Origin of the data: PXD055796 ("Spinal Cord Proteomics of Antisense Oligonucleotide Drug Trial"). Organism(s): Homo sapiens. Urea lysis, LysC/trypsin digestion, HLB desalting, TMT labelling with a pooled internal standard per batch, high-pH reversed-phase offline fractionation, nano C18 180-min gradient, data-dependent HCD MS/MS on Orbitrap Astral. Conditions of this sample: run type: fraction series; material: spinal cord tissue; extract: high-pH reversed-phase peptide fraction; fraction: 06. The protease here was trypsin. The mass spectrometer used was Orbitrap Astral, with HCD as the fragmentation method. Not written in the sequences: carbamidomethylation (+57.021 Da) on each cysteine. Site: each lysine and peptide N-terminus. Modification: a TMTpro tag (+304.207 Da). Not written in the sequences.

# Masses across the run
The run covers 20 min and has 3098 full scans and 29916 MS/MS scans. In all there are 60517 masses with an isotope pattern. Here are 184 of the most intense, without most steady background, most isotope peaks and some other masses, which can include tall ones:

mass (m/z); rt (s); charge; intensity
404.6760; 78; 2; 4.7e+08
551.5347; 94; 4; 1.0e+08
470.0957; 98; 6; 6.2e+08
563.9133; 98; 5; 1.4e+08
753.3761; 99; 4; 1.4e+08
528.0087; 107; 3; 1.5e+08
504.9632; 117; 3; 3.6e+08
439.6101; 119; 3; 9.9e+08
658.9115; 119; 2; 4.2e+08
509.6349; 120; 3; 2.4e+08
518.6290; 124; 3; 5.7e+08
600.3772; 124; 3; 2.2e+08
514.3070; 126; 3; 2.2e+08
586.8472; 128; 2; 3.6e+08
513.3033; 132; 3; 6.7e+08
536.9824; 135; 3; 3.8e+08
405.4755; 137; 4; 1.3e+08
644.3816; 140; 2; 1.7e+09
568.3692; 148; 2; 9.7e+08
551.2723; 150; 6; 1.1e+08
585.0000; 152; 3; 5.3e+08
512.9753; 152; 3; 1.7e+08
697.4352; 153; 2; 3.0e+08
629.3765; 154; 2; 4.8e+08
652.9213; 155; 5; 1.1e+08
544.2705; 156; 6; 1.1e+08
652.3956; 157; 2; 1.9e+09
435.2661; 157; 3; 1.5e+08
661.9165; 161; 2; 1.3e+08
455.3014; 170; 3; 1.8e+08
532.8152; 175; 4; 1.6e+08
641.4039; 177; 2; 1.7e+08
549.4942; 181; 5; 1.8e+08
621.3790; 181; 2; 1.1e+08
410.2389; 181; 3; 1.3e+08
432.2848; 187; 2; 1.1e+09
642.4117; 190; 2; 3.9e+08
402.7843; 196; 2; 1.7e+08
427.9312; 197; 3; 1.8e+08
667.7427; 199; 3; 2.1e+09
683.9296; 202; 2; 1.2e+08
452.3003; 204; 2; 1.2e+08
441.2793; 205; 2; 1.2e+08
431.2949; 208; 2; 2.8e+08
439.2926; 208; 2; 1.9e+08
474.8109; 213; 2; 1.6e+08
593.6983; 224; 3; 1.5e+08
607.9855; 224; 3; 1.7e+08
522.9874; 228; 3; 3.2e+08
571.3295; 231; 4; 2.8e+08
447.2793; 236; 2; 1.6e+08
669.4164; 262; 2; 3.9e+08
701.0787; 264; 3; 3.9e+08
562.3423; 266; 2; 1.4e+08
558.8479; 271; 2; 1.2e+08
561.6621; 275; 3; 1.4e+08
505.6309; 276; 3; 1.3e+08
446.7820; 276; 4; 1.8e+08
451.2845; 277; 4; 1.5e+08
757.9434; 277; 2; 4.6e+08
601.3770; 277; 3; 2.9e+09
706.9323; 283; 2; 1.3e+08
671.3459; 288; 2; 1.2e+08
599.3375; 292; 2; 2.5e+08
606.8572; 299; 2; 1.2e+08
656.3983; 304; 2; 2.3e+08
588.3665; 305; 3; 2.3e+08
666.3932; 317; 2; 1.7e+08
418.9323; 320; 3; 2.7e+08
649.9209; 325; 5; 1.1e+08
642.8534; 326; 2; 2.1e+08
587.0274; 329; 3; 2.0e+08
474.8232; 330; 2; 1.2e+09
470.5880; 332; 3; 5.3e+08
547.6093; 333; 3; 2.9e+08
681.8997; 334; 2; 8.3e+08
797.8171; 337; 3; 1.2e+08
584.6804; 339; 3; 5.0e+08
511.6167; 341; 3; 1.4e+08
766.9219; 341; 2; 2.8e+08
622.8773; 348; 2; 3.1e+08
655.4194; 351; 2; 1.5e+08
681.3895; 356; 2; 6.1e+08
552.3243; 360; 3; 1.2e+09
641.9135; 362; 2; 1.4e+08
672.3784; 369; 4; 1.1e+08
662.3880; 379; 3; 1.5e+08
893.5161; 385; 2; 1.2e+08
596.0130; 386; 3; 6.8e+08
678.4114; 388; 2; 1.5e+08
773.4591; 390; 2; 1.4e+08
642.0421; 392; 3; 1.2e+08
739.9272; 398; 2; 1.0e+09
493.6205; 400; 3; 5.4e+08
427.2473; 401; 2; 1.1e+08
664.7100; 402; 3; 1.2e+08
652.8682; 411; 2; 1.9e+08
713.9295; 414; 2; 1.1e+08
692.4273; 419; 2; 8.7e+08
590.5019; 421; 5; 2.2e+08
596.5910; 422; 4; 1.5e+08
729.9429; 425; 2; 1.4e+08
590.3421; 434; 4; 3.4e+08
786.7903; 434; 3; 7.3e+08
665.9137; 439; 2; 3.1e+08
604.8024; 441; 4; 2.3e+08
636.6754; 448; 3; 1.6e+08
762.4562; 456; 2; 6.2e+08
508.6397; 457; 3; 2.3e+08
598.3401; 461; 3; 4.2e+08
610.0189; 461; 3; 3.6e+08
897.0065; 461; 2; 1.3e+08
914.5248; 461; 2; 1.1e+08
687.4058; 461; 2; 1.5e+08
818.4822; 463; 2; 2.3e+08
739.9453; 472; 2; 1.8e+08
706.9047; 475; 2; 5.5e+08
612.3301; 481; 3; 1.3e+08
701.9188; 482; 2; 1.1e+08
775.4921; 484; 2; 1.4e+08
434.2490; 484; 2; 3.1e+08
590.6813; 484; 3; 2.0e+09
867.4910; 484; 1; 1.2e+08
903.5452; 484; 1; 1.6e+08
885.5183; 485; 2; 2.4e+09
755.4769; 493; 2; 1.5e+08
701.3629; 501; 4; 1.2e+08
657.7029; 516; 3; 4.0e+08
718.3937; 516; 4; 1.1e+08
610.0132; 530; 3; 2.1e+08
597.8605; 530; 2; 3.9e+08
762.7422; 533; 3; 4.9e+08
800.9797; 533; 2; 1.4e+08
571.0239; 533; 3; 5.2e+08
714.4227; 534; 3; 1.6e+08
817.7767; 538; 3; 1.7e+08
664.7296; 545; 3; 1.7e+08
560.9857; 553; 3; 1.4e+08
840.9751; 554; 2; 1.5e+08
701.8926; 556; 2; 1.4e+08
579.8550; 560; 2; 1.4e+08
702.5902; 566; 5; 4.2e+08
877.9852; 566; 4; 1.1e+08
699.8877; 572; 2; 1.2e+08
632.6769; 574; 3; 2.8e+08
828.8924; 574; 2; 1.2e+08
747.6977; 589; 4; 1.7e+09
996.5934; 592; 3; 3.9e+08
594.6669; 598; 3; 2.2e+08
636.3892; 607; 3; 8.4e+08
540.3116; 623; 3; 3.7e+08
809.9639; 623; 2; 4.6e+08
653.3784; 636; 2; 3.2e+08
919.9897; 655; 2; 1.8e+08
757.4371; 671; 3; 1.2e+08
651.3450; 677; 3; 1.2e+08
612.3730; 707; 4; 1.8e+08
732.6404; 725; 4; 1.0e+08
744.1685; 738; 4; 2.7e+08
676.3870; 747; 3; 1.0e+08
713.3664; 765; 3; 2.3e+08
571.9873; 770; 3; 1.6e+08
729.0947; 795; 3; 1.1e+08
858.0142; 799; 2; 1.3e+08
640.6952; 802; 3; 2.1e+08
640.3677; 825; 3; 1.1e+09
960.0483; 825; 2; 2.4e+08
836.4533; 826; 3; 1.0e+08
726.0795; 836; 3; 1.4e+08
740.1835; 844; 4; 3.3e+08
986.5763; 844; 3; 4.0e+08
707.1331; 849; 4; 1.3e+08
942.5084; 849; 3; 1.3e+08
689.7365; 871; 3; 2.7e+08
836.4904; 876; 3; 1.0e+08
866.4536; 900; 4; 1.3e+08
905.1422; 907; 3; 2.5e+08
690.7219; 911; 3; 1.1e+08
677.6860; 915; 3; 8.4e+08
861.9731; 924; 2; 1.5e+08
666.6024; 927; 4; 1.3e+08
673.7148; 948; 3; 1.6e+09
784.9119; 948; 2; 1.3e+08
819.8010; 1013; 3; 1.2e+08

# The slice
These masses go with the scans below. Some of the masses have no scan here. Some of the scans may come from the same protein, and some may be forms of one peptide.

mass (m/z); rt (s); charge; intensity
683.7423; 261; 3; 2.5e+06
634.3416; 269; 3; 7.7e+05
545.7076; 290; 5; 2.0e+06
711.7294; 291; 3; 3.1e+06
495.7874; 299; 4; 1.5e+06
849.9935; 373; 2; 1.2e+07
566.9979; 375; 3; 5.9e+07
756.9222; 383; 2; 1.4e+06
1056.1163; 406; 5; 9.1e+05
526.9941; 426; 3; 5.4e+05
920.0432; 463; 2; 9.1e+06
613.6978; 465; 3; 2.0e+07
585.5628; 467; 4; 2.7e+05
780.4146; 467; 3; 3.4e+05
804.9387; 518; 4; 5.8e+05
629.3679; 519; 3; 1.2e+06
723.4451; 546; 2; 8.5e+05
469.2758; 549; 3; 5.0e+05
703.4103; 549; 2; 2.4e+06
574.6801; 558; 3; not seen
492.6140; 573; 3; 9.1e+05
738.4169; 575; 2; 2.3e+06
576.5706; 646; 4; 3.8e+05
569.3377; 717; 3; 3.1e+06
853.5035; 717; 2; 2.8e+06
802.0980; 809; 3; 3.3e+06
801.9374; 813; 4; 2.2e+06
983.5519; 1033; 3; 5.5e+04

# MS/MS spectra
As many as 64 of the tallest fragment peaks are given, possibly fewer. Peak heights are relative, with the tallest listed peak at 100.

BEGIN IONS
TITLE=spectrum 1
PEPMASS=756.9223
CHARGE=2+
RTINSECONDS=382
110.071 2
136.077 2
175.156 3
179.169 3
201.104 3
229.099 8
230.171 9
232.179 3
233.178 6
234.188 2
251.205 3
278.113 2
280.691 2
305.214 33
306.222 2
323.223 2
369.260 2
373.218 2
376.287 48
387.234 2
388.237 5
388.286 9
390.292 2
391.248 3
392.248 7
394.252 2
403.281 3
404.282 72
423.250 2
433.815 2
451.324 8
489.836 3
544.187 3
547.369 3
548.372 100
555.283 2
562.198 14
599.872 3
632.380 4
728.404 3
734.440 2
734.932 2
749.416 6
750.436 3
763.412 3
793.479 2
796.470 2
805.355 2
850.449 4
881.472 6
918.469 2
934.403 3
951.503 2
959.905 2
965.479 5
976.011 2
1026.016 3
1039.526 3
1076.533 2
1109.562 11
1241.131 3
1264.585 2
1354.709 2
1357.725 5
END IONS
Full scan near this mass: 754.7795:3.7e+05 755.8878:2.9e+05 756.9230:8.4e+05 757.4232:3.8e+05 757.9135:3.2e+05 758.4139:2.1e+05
Putative peptide: VPMMSDPK
Match probability: 0.98
Source protein: Pigment epithelium-derived factor (SERPINF1, P36955)
Peak annotations: 451.324 y(1)+, 548.372 y(2)+, 750.436 y(4)+, 881.472 y(5)+, 1109.562 y(7)+, 555.283 y(7)++, 404.282 b(1)+, 632.380 b(3)+, 763.412 b(4)+, 850.449 b(5)+, 965.479 b(6)+, 376.287 a(1)+, 201.104 int. PM-CO, 229.099 int. PM, 562.198 int. PMMSD, 305.214 intact tag

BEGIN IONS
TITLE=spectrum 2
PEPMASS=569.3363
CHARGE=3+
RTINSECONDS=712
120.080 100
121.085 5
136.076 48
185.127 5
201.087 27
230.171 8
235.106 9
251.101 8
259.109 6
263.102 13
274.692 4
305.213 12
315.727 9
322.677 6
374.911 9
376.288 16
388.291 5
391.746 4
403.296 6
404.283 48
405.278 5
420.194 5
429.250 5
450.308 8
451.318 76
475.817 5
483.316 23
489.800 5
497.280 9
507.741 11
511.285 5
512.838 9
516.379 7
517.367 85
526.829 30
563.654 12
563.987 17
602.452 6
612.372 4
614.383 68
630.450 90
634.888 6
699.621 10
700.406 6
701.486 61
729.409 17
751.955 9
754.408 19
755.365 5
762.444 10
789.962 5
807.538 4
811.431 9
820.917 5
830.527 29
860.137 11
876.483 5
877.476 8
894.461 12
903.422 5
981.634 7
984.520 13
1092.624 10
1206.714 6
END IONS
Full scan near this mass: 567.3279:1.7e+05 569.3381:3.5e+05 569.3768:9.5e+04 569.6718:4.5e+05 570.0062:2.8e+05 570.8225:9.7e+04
Putative peptide: VILAEFDYK
Match probability: 0.99
Source protein: Sulfide:quinone oxidoreductase, mitochondrial (SQOR, Q9Y6N5)
Peak annotations: 451.318 y(1)+, 614.383 y(2)+, 729.409 y(3)+, 876.483 y(4)+, 404.283 b(1)+, 517.367 b(2)+, 630.450 b(3)+, 701.486 b(4)+, 830.527 b(5)+, 1092.624 b(7)+, 376.288 a(1)+, 602.452 a(3)+, 185.127 int. LA, 201.087 int. AE, 235.106 int. FD-CO, 263.102 int. FD, 120.080 F immonium, 136.076 Y immonium, 305.213 intact tag, 121.085 F immonium iso1

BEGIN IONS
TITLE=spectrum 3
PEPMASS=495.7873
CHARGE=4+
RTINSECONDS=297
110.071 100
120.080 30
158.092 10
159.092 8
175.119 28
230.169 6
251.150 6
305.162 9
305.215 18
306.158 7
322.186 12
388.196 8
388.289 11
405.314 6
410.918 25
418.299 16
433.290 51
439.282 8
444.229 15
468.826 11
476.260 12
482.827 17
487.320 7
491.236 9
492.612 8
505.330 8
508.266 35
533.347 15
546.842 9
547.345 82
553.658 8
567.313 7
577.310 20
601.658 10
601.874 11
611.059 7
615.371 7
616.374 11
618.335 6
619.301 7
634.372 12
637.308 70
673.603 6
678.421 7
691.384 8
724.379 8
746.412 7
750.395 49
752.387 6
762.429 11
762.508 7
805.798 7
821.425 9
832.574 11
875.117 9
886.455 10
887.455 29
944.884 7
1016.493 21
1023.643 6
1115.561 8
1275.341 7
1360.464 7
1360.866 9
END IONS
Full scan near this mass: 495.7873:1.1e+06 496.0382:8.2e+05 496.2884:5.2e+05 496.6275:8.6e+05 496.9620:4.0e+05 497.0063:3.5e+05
Putative peptide: QKVEHIEWFR
Match probability: 0.99
Source protein: Small ribosomal subunit protein mS31 (MRPS31, Q92665)
Peak annotations: 175.119 y(1)+, 322.186 y(2)+, 508.266 y(3)+, 637.308 y(4)+, 750.395 y(5)+, 887.455 y(6)+, 444.229 y(6)++, 1016.493 y(7)+, 1115.561 y(8)+, 433.290 b(2)++, 482.827 b(3)++, 547.345 b(4)++, 410.918 b(5)+++, 553.658 b(8)+++, 158.092 y(1)-NH3+, 305.162 y(2)-NH3+, 491.236 y(3)-NH3+, 619.301 y(4)-H2O+, 251.150 int. HI, 110.071 H immonium, 120.080 F immonium, 159.092 W immonium, 305.215 intact tag

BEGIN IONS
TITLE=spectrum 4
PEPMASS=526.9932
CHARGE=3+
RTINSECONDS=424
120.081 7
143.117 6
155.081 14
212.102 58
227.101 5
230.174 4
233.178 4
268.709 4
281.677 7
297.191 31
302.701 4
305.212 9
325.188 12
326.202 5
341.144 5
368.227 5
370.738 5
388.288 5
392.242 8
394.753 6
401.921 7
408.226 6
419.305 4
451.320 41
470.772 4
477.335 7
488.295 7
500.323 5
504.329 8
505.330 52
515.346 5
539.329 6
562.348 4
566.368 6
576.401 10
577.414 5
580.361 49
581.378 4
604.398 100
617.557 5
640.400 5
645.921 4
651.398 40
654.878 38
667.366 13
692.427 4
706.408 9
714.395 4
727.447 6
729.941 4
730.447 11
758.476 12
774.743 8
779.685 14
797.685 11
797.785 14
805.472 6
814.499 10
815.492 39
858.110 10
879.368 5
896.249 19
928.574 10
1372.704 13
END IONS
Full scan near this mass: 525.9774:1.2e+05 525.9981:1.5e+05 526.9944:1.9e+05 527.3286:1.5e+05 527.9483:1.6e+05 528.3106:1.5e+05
Putative peptide: SLVPGGIAEK
Match probability: 0.99
Source protein: Multiple PDZ domain protein (MPDZ, O75970)
Peak annotations: 451.320 y(1)+, 580.361 y(2)+, 651.398 y(3)+, 326.202 y(3)++, 488.295 y(7)++, 392.242 b(1)+, 505.330 b(2)+, 604.398 b(3)+, 758.476 b(5)+, 815.492 b(6)+, 928.574 b(7)+, 562.348 y(2)-H2O+, 281.677 y(2)-H2O++, 477.335 a(2)+, 576.401 a(3)+, 155.081 int. PG, 212.102 int. PGG, 325.188 int. PGGI, 305.212 intact tag

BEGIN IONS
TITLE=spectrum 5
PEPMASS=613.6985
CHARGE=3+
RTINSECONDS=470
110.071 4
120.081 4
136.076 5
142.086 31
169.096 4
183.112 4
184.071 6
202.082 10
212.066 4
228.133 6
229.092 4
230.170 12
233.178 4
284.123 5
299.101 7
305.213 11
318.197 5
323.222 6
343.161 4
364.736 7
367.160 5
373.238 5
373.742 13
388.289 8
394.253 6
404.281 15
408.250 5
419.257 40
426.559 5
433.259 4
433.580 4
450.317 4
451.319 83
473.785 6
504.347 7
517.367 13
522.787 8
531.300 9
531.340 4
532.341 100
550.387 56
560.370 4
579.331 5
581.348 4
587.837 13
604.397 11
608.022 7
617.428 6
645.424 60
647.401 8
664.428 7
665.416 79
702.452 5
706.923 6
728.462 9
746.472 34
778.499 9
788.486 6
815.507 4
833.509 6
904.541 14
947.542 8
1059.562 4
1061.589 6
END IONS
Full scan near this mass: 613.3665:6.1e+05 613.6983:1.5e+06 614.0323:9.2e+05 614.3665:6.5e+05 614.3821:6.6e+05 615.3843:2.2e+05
Putative peptide: NILTSNNIDVK
Match probability: 0.99
Source protein: Apolipoprotein D (APOD, P05090)
Peak annotations: 451.319 y(1)+, 550.387 y(2)+, 665.416 y(3)+, 778.499 y(4)+, 419.257 b(1)+, 532.341 b(2)+, 645.424 b(3)+, 746.472 b(4)+, 833.509 b(5)+, 947.542 b(6)+, 1061.589 b(7)+, 647.401 y(3)-H2O+, 728.462 b(4)-H2O+, 504.347 a(2)+, 617.428 a(3)+, 608.022 precursor-NH3+++, 184.071 int. SN-H2O, 202.082 int. SN, 228.133 int. NI, 229.092 int. NN, 343.161 int. NID, 305.213 intact tag

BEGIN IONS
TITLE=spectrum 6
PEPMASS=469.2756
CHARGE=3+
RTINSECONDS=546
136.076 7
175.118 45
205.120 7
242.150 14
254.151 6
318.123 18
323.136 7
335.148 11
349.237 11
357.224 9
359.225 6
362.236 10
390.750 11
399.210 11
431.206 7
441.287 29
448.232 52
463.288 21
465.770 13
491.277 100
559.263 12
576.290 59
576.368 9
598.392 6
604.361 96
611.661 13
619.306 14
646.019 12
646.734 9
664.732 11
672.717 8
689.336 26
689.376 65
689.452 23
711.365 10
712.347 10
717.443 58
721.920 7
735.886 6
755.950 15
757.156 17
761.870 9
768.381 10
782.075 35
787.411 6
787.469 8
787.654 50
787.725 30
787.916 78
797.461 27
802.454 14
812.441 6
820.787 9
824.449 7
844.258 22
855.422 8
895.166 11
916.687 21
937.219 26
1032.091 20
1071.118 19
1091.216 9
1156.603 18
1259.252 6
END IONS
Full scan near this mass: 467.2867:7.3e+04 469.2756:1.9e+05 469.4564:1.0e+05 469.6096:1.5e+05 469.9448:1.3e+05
Putative peptide: GELLLQLCR
Match probability: 0.99
Source protein: N-alpha-acetyltransferase 15, NatA auxiliary subunit (NAA15, Q9BXJ9)
Peak annotations: 175.118 y(1)+, 335.148 y(2)+, 448.232 y(3)+, 576.290 y(4)+, 689.376 y(5)+, 802.454 y(6)+, 362.236 b(1)+, 491.277 b(2)+, 604.361 b(3)+, 717.443 b(4)+, 318.123 y(2)-NH3+, 431.206 y(3)-NH3+, 559.263 y(4)-NH3+, 576.368 a(3)+, 689.452 a(4)+, 242.150 int. LQ

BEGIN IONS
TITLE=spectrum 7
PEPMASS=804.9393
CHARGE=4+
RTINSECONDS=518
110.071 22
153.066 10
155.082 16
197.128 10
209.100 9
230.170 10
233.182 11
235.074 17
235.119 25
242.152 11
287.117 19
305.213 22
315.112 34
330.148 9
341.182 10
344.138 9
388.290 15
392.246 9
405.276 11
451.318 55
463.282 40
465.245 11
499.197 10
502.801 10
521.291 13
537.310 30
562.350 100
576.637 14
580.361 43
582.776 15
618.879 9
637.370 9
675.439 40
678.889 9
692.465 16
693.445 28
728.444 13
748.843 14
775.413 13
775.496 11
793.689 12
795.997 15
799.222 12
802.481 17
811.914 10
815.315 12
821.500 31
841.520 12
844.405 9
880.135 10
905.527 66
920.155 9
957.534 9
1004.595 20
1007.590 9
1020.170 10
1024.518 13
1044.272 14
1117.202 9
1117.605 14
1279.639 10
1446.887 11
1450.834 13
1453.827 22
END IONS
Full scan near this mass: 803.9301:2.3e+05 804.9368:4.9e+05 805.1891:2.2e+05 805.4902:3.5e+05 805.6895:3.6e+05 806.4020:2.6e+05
Putative peptide: SAVLQPGCPSVGIPHSGYVNAQLEK
Match probability: 0.90
Source protein: Vacuolar protein sorting-associated protein 18 homolog (VPS18, Q9P253)
Peak annotations: 451.318 y(1)+, 580.361 y(2)+, 693.445 y(3)+, 821.500 y(4)+, 775.413 y(11)++, 392.246 b(1)+, 463.282 b(2)+, 562.350 b(3)+, 675.439 b(4)+, 1117.605 b(8)+, 315.112 int. PGC, 341.182 int. PSVG, 499.197 int. PGCPS, 110.071 H immonium, 305.213 intact tag

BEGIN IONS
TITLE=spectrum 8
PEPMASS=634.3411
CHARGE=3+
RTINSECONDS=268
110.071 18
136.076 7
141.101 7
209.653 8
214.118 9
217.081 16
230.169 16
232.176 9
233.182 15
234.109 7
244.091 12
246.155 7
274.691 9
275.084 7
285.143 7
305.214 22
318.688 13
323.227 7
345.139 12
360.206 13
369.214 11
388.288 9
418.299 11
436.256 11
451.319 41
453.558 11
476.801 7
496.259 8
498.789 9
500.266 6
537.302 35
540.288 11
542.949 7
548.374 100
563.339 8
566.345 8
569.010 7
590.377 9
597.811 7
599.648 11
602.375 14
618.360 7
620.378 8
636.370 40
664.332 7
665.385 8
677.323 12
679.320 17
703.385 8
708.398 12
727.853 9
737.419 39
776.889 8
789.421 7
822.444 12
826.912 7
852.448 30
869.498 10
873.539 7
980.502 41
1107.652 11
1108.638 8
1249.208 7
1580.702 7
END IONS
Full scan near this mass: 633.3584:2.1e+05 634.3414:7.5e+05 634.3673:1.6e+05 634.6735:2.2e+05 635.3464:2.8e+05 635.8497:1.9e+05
Putative peptide: MTVTDQVNCPK
Match probability: 0.99
Source protein: Apolipoprotein D (APOD, P05090)
Peak annotations: 451.319 y(1)+, 548.374 y(2)+, 274.691 y(2)++, 708.398 y(3)+, 822.444 y(4)+, 436.256 b(1)+, 537.302 b(2)+, 636.370 b(3)+, 737.419 b(4)+, 852.448 b(5)+, 980.502 b(6)+, 618.360 b(3)-H2O+, 214.118 int. VN, 217.081 int. TD, 244.091 int. DQ, 345.139 int. TDQ, 305.214 intact tag

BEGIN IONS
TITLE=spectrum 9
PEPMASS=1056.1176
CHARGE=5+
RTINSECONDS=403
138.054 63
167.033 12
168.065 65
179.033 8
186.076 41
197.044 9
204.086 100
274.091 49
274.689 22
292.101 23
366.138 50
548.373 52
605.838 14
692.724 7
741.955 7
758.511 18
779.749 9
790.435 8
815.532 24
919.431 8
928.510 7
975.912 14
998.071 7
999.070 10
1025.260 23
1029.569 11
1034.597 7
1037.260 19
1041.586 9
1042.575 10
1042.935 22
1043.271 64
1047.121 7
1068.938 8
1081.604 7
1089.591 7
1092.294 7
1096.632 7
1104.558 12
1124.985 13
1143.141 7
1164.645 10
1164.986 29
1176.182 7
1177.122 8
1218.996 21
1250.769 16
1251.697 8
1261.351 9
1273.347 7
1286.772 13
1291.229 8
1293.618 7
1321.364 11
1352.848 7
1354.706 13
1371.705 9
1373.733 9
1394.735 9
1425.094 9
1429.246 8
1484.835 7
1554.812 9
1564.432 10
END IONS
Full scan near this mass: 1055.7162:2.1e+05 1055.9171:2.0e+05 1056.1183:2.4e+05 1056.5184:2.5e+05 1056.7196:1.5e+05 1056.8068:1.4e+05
Putative peptide: unassigned

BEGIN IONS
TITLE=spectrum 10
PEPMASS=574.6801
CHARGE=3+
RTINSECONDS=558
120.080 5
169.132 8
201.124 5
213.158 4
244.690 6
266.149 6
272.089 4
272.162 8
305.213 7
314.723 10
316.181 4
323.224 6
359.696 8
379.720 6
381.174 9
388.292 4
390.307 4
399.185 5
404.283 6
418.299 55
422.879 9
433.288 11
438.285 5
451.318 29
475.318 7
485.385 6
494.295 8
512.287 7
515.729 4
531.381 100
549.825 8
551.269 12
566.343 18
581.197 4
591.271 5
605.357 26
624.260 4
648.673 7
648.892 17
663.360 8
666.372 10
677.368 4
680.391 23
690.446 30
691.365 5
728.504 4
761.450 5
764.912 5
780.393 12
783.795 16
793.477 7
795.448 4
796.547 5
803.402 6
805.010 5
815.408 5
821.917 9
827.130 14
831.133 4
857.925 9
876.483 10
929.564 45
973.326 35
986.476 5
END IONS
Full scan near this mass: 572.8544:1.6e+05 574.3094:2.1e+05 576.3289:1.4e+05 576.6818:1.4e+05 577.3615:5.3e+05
Putative peptide: LIPVSDINDK
Match probability: 0.99
Source protein: Amidophosphoribosyltransferase (PPAT, Q06203)
Peak annotations: 451.318 y(1)+, 566.343 y(2)+, 680.391 y(3)+, 793.477 y(4)+, 418.299 b(1)+, 531.381 b(2)+, 929.564 b(6)+, 663.360 y(3)-NH3+, 390.307 a(1)+, 399.185 int. PVSD, 305.213 intact tag

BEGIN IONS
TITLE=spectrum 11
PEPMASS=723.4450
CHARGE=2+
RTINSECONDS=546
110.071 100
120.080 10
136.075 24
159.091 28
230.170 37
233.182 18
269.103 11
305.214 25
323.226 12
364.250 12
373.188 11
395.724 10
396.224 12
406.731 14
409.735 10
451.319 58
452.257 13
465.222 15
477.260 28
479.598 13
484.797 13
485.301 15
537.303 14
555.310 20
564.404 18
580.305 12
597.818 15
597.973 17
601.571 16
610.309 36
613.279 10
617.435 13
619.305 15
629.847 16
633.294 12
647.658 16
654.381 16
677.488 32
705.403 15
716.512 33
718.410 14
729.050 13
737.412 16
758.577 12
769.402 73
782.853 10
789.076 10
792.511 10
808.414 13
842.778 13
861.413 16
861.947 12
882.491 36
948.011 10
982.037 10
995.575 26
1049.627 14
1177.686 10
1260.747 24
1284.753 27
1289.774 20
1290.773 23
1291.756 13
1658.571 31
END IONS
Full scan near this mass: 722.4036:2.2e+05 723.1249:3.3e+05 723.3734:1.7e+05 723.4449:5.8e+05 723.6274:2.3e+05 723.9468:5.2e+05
Putative peptide: SYVDLLK
Match probability: 0.98
Source protein: N-alpha-acetyltransferase 15, NatA auxiliary subunit (NAA15, Q9BXJ9)
Peak annotations: 451.319 y(1)+, 564.404 y(2)+, 677.488 y(3)+, 792.511 y(4)+, 555.310 b(2)+, 654.381 b(3)+, 769.402 b(4)+, 882.491 b(5)+, 995.575 b(6)+, 537.303 b(2)-H2O+, 364.250 a(1)+, 136.075 Y immonium, 305.214 intact tag

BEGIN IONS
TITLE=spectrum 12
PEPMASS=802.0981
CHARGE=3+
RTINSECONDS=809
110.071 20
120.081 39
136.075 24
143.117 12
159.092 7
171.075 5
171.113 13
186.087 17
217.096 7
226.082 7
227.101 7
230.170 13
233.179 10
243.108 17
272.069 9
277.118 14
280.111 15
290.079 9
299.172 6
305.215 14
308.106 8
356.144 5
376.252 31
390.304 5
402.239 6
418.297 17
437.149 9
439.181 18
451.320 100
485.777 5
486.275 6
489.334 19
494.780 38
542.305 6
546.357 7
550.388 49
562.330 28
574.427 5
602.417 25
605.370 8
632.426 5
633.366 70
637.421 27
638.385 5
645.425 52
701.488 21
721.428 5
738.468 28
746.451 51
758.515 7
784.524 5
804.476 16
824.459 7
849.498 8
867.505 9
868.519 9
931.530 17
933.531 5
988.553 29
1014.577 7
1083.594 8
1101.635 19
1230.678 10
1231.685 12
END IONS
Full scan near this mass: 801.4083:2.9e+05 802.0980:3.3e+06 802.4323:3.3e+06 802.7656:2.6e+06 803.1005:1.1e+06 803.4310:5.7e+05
Putative peptide: AWALGQGLECFETSVK
Match probability: 0.99
Source protein: Intraflagellar transport protein 27 homolog (IFT27, Q9BW83)
Peak annotations: 451.320 y(1)+, 550.388 y(2)+, 637.421 y(3)+, 738.468 y(4)+, 867.505 y(5)+, 1014.577 y(6)+, 376.252 b(1)+, 562.330 b(2)+, 633.366 b(3)+, 746.451 b(4)+, 931.530 b(6)+, 988.553 b(7)+, 1101.635 b(8)+, 1230.678 b(9)+, 849.498 y(5)-H2O+, 605.370 a(3)+, 143.117 int. LG-CO, 171.113 int. LG, 186.087 int. GQ, 243.108 int. GQG, 272.069 int. EC-H2O, 277.118 int. FE, 280.111 int. CF-CO, 290.079 int. EC, 299.172 int. LGQ, 308.106 int. CF, 437.149 int. ECF, 120.081 F immonium, 159.092 W immonium, 305.215 intact tag, 1231.685 b(9)+ iso1

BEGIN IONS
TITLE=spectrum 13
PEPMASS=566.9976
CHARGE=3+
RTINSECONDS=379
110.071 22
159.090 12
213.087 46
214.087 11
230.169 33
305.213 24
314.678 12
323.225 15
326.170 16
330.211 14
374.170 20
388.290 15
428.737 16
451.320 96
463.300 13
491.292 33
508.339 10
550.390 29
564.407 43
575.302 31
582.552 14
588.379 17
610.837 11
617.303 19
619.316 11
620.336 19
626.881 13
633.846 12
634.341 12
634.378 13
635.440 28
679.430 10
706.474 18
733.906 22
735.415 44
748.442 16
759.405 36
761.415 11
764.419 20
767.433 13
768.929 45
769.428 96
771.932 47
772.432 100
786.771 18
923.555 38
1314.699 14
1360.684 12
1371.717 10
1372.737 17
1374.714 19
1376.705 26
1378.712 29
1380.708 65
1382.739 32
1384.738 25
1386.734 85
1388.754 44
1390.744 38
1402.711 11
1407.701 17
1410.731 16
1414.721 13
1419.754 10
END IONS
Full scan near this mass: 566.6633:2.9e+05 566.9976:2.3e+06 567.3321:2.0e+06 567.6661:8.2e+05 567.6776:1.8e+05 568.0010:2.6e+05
Putative peptide: WERPFEVK
Match probability: 0.99
Source protein: Alpha-1-antitrypsin (SERPINA1, P01009)
Peak annotations: 451.320 y(1)+, 550.390 y(2)+, 679.430 y(3)+, 923.555 y(5)+, 491.292 b(1)+, 620.336 b(2)+, 575.302 b(6)++, 759.405 b(3)-NH3+, 428.737 b(4)-NH3++, 463.300 a(1)+, 748.442 a(3)+, 374.170 int. PFE, 159.090 W immonium, 305.213 intact tag

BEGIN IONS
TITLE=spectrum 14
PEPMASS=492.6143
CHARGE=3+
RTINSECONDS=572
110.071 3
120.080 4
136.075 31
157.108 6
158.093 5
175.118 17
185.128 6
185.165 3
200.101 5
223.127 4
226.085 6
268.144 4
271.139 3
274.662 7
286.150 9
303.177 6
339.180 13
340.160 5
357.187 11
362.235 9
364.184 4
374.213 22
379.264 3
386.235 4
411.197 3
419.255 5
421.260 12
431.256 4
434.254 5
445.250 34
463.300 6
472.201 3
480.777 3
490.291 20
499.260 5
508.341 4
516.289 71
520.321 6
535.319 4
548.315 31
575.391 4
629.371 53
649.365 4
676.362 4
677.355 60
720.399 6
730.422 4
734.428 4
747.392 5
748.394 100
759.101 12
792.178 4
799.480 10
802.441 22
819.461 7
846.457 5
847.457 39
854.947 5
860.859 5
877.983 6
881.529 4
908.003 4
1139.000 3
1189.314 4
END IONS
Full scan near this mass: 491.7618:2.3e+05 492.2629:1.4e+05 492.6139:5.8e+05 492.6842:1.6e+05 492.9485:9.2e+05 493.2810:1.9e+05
Putative peptide: GWEAVLAAAQR
Match probability: 0.99
Source protein: Reticulophagy regulator 2 (RETREG2, Q8NC44)
Peak annotations: 175.118 y(1)+, 303.177 y(2)+, 374.213 y(3)+, 445.250 y(4)+, 223.127 y(4)++, 516.289 y(5)+, 629.371 y(6)+, 799.480 y(8)+, 362.235 b(1)+, 548.315 b(2)+, 677.355 b(3)+, 748.394 b(4)+, 847.457 b(5)+, 157.108 y(1)-H2O+, 158.093 y(1)-NH3+, 286.150 y(2)-NH3+, 357.187 y(3)-NH3+, 499.260 y(5)-NH3+, 520.321 a(2)+, 649.365 a(3)+, 720.399 a(4)+, 819.461 a(5)+, 185.128 int. LA, 200.101 int. AQ, 271.139 int. AAQ

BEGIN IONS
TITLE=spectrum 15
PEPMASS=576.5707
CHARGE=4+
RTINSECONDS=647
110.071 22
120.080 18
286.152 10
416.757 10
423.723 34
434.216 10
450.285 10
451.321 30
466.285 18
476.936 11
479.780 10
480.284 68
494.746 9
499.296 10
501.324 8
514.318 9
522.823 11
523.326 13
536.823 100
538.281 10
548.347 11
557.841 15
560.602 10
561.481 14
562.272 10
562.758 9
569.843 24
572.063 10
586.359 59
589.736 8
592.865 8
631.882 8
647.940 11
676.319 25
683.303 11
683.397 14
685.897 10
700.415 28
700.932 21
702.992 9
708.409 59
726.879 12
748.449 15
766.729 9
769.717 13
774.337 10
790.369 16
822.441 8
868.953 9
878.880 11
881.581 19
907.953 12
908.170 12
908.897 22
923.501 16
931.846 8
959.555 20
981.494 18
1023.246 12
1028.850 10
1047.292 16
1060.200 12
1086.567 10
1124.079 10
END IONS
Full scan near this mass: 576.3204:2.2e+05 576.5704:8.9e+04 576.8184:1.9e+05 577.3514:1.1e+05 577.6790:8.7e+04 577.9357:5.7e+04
Putative peptide: RGELAQLVIDLNNQMQR selected as M+1
Match probability: 0.99
Source protein: Autophagy-related protein 16-1 (ATG16L1, Q676U5)
Peak annotations: 434.216 y(3)+, 562.272 y(4)+, 676.319 y(5)+, 790.369 y(6)+, 959.555 b(6)+, 480.284 b(6)++, 536.823 b(7)++, 586.359 b(8)++, 700.415 b(10)++, 286.152 y(2)-NH3+, 748.449 b(11)-NH3++, 572.063 precursor-NH3++++

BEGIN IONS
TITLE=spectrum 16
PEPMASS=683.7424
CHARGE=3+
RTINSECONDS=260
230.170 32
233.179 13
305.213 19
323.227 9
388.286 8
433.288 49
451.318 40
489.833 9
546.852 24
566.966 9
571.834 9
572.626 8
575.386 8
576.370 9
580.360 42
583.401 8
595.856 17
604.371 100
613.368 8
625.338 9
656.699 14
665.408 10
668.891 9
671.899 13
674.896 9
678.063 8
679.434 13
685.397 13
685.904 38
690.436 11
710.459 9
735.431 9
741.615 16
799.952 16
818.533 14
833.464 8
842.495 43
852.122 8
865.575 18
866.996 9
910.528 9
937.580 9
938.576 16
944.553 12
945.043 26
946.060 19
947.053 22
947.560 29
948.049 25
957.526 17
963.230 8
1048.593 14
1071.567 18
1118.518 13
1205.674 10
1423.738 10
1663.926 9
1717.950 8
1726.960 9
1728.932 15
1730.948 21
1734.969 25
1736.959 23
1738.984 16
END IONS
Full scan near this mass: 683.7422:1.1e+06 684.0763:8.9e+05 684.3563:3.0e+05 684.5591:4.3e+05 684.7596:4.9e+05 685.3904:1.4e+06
Putative peptide: KQINDYVEK
Match probability: 0.99
Source protein: Alpha-1-antitrypsin (SERPINA1, P01009)
Peak annotations: 451.318 y(1)+, 580.360 y(2)+, 679.434 y(3)+, 842.495 y(4)+, 957.526 y(5)+, 1071.567 y(6)+, 865.575 b(2)+, 433.288 b(2)++, 489.833 b(3)++, 546.852 b(4)++, 604.371 b(5)++, 685.904 b(6)++, 735.431 b(7)++, 799.952 b(8)++, 595.856 b(5)-NH3++, 678.063 precursor-NH3+++, 305.213 intact tag

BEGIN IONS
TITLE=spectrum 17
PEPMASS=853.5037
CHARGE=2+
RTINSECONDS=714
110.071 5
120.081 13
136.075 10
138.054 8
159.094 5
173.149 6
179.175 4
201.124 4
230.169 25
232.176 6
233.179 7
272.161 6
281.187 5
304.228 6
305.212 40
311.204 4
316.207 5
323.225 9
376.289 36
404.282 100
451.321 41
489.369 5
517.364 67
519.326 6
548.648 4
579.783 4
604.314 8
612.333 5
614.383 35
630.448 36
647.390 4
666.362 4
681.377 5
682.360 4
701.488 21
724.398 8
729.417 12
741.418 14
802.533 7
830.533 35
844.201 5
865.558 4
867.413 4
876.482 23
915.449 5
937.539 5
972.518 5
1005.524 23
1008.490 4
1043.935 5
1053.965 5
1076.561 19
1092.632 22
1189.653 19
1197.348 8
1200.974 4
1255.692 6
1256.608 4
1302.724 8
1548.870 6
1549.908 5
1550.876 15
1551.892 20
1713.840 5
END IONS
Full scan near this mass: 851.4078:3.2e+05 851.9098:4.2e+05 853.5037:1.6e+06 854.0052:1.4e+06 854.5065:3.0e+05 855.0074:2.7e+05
The same neutral mass as scan 2, in a different charge state and at about the same time. The peaks in common include scan 2's b(3)+, b(4)+, b(5)+, b(7)+, y(1)+, y(2)+, y(3)+ and y(4)+.
Putative peptide: VILAEFDYK
Match probability: 0.99
Source protein: Sulfide:quinone oxidoreductase, mitochondrial (SQOR, Q9Y6N5)
Peak annotations: 451.321 y(1)+, 614.383 y(2)+, 729.417 y(3)+, 876.482 y(4)+, 1005.524 y(5)+, 1076.561 y(6)+, 1189.653 y(7)+, 1302.724 y(8)+, 404.282 b(1)+, 517.364 b(2)+, 630.448 b(3)+, 701.488 b(4)+, 830.533 b(5)+, 1092.632 b(7)+, 1255.692 b(8)+, 376.289 a(1)+, 489.369 a(2)+, 802.533 a(5)+, 120.081 F immonium, 136.075 Y immonium, 305.212 intact tag

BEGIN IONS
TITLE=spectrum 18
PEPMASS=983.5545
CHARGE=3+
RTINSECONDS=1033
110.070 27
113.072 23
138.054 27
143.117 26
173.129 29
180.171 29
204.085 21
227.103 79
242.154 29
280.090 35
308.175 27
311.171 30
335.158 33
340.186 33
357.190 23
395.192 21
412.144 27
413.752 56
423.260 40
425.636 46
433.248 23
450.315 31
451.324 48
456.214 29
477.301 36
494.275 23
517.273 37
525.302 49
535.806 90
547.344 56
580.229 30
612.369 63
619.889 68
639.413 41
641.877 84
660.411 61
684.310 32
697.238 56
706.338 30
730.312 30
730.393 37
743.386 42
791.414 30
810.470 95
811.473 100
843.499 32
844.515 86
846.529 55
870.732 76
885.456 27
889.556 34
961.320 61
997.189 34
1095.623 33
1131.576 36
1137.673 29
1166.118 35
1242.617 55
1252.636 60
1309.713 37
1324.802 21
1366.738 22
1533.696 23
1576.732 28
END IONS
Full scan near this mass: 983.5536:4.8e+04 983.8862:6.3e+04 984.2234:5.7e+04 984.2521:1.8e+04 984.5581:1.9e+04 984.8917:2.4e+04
Putative peptide: IEPLSPELVAAASAVADSLPFDK
Match probability: 0.60
Source protein: Small ribosomal subunit protein mS31 (MRPS31, Q92665), if the peptide is right
Peak annotations: 451.324 y(1)+, 810.470 y(4)+, 1366.738 y(10)+, 547.344 b(2)+, 844.515 b(5)+, 811.473 y(4)+ iso1

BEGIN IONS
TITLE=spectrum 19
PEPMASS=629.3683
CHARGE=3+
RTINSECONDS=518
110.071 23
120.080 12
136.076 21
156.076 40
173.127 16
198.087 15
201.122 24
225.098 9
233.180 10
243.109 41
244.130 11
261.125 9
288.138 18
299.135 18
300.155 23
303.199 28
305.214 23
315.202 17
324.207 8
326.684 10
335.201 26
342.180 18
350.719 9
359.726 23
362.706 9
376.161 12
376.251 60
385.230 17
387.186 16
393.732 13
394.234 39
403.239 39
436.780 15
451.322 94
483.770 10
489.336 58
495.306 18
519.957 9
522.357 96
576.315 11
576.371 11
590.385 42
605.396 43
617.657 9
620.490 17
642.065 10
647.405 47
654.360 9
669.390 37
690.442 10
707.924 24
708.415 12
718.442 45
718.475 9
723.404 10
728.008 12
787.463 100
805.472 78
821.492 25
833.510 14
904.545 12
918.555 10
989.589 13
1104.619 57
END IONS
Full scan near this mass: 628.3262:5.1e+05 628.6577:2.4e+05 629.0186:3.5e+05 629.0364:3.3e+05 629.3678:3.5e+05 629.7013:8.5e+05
Putative peptide: AITGASLADIM(+15.99)AK
Match probability: 0.99
Source protein: Large ribosomal subunit protein eL24 (RPL24, P83731)
Peak annotations: 451.322 y(1)+, 522.357 y(2)+, 669.390 y(3)+, 335.201 y(3)++, 376.251 b(1)+, 489.336 b(2)+, 590.385 b(3)+, 647.405 b(4)+, 718.442 b(5)+, 805.472 b(6)+, 918.555 b(7)+, 989.589 b(8)+, 1104.619 b(9)+, 605.396 y(3)-CH4SO+, 303.199 y(3)-CH4SO++, 326.684 y(3)-NH3++, 718.475 y(4)-CH4SO+, 833.510 y(5)-CH4SO+, 904.545 y(6)-CH4SO+, 576.315 y(8)-NH3++, 787.463 b(6)-H2O+, 690.442 a(5)+, 173.127 int. SL-CO, 201.122 int. SL, 261.125 int. IM(+15.99), 300.155 int. LAD, 387.186 int. SLAD, 305.214 intact tag

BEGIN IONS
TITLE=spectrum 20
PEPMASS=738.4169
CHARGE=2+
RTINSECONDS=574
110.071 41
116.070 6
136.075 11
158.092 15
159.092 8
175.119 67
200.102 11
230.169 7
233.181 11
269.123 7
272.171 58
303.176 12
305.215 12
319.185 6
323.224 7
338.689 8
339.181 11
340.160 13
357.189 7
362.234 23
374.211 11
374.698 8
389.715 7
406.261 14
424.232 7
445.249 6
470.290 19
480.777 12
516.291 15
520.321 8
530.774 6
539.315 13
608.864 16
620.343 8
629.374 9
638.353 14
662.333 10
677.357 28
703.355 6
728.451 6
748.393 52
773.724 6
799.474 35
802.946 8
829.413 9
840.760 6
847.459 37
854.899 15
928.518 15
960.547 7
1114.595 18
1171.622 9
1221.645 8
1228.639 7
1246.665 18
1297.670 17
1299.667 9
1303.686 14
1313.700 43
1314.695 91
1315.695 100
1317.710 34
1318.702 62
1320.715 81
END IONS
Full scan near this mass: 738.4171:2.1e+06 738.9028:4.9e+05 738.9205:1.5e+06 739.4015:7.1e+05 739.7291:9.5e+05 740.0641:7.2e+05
The same neutral mass as scan 14, in a different charge state and at about the same time. Recurring here: scan 14's b(5)+, y(1)+, y(2)+, y(3)+, y(4)+, y(5)+, y(6)+ and y(8)+.
Putative peptide: GWEAVLAAAQR
Match probability: 0.99
Source protein: Reticulophagy regulator 2 (RETREG2, Q8NC44)
Peak annotations: 175.119 y(1)+, 303.176 y(2)+, 374.211 y(3)+, 445.249 y(4)+, 516.291 y(5)+, 629.374 y(6)+, 728.451 y(7)+, 799.474 y(8)+, 928.518 y(9)+, 1114.595 y(10)+, 362.234 b(1)+, 677.357 b(3)+, 748.393 b(4)+, 847.459 b(5)+, 960.547 b(6)+, 158.092 y(1)-NH3+, 357.189 y(3)-NH3+, 520.321 a(2)+, 159.092 W immonium, 305.215 intact tag

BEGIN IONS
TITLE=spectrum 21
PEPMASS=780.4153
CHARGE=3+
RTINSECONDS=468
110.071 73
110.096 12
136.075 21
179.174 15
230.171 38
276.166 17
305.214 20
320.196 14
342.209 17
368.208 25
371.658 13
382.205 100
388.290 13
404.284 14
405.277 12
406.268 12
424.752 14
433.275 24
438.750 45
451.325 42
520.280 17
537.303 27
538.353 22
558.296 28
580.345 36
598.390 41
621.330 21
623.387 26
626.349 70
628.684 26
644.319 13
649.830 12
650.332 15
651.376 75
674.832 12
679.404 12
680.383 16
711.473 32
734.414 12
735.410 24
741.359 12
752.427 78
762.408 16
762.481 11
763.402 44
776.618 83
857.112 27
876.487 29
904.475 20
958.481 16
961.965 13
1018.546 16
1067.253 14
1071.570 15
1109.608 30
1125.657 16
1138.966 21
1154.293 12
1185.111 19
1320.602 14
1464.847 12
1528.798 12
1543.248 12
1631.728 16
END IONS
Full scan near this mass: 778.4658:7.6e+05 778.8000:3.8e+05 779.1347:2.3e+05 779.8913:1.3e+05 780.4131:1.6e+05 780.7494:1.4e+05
Putative peptide: TYGHLYMQNSELFK
Match probability: 0.99
Source protein: Glypican-4 (GPC4, O75487)
Peak annotations: 451.325 y(1)+, 598.390 y(2)+, 711.473 y(3)+, 406.268 b(1)+, 626.349 b(3)+, 763.402 b(4)+, 382.205 b(4)++, 876.487 b(5)+, 438.750 b(5)++, 520.280 b(6)++, 649.830 b(8)++, 958.481 y(13)-H2O++, 741.359 b(10)-H2O++, 735.410 a(4)+, 110.071 H immonium, 136.075 Y immonium, 305.214 intact tag, 650.332 b(8)++ iso1

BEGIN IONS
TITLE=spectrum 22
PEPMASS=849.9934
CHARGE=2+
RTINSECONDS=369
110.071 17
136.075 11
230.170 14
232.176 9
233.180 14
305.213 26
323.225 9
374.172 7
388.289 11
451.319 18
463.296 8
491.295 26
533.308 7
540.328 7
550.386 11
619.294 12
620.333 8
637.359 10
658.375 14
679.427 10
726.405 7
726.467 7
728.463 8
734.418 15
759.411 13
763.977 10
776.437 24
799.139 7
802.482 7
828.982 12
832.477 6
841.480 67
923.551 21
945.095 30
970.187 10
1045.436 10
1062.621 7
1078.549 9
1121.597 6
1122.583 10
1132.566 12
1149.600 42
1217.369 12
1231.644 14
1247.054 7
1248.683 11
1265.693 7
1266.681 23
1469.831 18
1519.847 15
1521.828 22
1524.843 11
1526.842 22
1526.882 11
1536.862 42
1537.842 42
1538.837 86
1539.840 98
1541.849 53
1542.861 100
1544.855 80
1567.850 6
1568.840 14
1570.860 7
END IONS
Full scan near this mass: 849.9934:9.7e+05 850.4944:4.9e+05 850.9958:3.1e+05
The same neutral mass as scan 13, at another charge and at about the same time. The peaks in common include scan 13's b(1)+, b(2)+, y(1)+, y(2)+, y(3)+ and y(5)+.
Putative peptide: WERPFEVK
Match probability: 0.99
Source protein: Alpha-1-antitrypsin (SERPINA1, P01009)
Peak annotations: 451.319 y(1)+, 550.386 y(2)+, 679.427 y(3)+, 923.551 y(5)+, 540.328 y(6)++, 491.295 b(1)+, 620.333 b(2)+, 776.437 b(3)+, 1149.600 b(6)+, 1248.683 b(7)+, 1062.621 y(6)-NH3+, 759.411 b(3)-NH3+, 1132.566 b(6)-NH3+, 1231.644 b(7)-NH3+, 463.296 a(1)+, 1121.597 a(6)+, 841.480 precursor-NH3++, 374.172 int. PFE, 305.213 intact tag

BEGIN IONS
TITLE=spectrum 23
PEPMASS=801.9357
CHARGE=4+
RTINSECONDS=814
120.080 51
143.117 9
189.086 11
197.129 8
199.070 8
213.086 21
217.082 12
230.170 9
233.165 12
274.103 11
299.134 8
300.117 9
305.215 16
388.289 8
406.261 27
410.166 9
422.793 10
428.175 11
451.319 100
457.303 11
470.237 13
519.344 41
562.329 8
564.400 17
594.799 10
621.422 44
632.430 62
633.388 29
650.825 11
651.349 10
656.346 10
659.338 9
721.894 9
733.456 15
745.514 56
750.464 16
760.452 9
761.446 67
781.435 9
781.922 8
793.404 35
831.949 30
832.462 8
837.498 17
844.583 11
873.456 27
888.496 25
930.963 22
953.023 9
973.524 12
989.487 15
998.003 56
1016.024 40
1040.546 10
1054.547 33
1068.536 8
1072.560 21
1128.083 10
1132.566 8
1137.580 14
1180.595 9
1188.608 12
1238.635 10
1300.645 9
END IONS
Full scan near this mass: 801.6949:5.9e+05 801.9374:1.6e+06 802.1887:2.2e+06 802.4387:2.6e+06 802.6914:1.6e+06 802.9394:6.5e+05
Putative peptide: none found

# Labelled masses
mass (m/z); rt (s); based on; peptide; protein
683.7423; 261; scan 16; KQINDYVEK; SERPINA1
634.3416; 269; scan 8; MTVTDQVNCPK; APOD
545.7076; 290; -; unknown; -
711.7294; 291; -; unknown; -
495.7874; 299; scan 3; QKVEHIEWFR; MRPS31
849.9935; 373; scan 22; WERPFEVK; SERPINA1
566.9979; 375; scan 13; WERPFEVK; SERPINA1
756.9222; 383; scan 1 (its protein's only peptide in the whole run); VPMMSDPK; SERPINF1 (rests on one peptide)
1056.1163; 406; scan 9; unknown; -
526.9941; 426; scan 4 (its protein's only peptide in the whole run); SLVPGGIAEK; MPDZ (rests on one peptide)
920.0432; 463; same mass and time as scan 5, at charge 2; NILTSNNIDVK; APOD
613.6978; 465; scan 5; NILTSNNIDVK; APOD
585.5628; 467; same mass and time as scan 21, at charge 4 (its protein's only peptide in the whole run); TYGHLYMQNSELFK; GPC4 (rests on one peptide)
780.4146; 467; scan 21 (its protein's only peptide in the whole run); TYGHLYMQNSELFK; GPC4 (rests on one peptide)
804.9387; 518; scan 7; SAVLQPGCPSVGIPHSGYVNAQLEK; VPS18
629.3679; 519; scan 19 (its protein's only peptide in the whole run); AITGASLADIM(+15.99)AK; RPL24 (rests on one peptide)
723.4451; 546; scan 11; SYVDLLK; NAA15
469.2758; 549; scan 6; GELLLQLCR; NAA15
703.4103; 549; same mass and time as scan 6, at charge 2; GELLLQLCR; NAA15
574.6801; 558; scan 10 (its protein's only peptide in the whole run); LIPVSDINDK; PPAT (rests on one peptide)
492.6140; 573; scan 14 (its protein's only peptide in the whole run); GWEAVLAAAQR; RETREG2 (rests on one peptide)
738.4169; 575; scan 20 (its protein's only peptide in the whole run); GWEAVLAAAQR; RETREG2 (rests on one peptide)
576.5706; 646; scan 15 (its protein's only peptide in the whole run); RGELAQLVIDLNNQMQR selected as M+1; ATG16L1 (rests on one peptide)
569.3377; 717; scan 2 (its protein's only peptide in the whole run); VILAEFDYK; SQOR (rests on one peptide)
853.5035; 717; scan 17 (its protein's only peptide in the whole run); VILAEFDYK; SQOR (rests on one peptide)
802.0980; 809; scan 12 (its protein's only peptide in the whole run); AWALGQGLECFETSVK; IFT27 (rests on one peptide)
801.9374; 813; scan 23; unknown; -
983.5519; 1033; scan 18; IEPLSPELVAAASAVADSLPFDK (uncertain); MRPS31, if the peptide is right

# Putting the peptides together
- Scans 5 and 8: 2 peptides of Apolipoprotein D (APOD, P05090). These scans cover residues 165-175 and 177-187 of its 189 residues.
- Scans 6 and 11: 2 peptides of N-alpha-acetyltransferase 15, NatA auxiliary subunit (NAA15, Q9BXJ9). These scans cover residues 231-239 and 537-543 of its 866 residues.
- Scans 13, 16 and 22: 2 peptides of Alpha-1-antitrypsin (SERPINA1, P01009). These scans cover residues 179-187 and 218-225 of its 418 residues.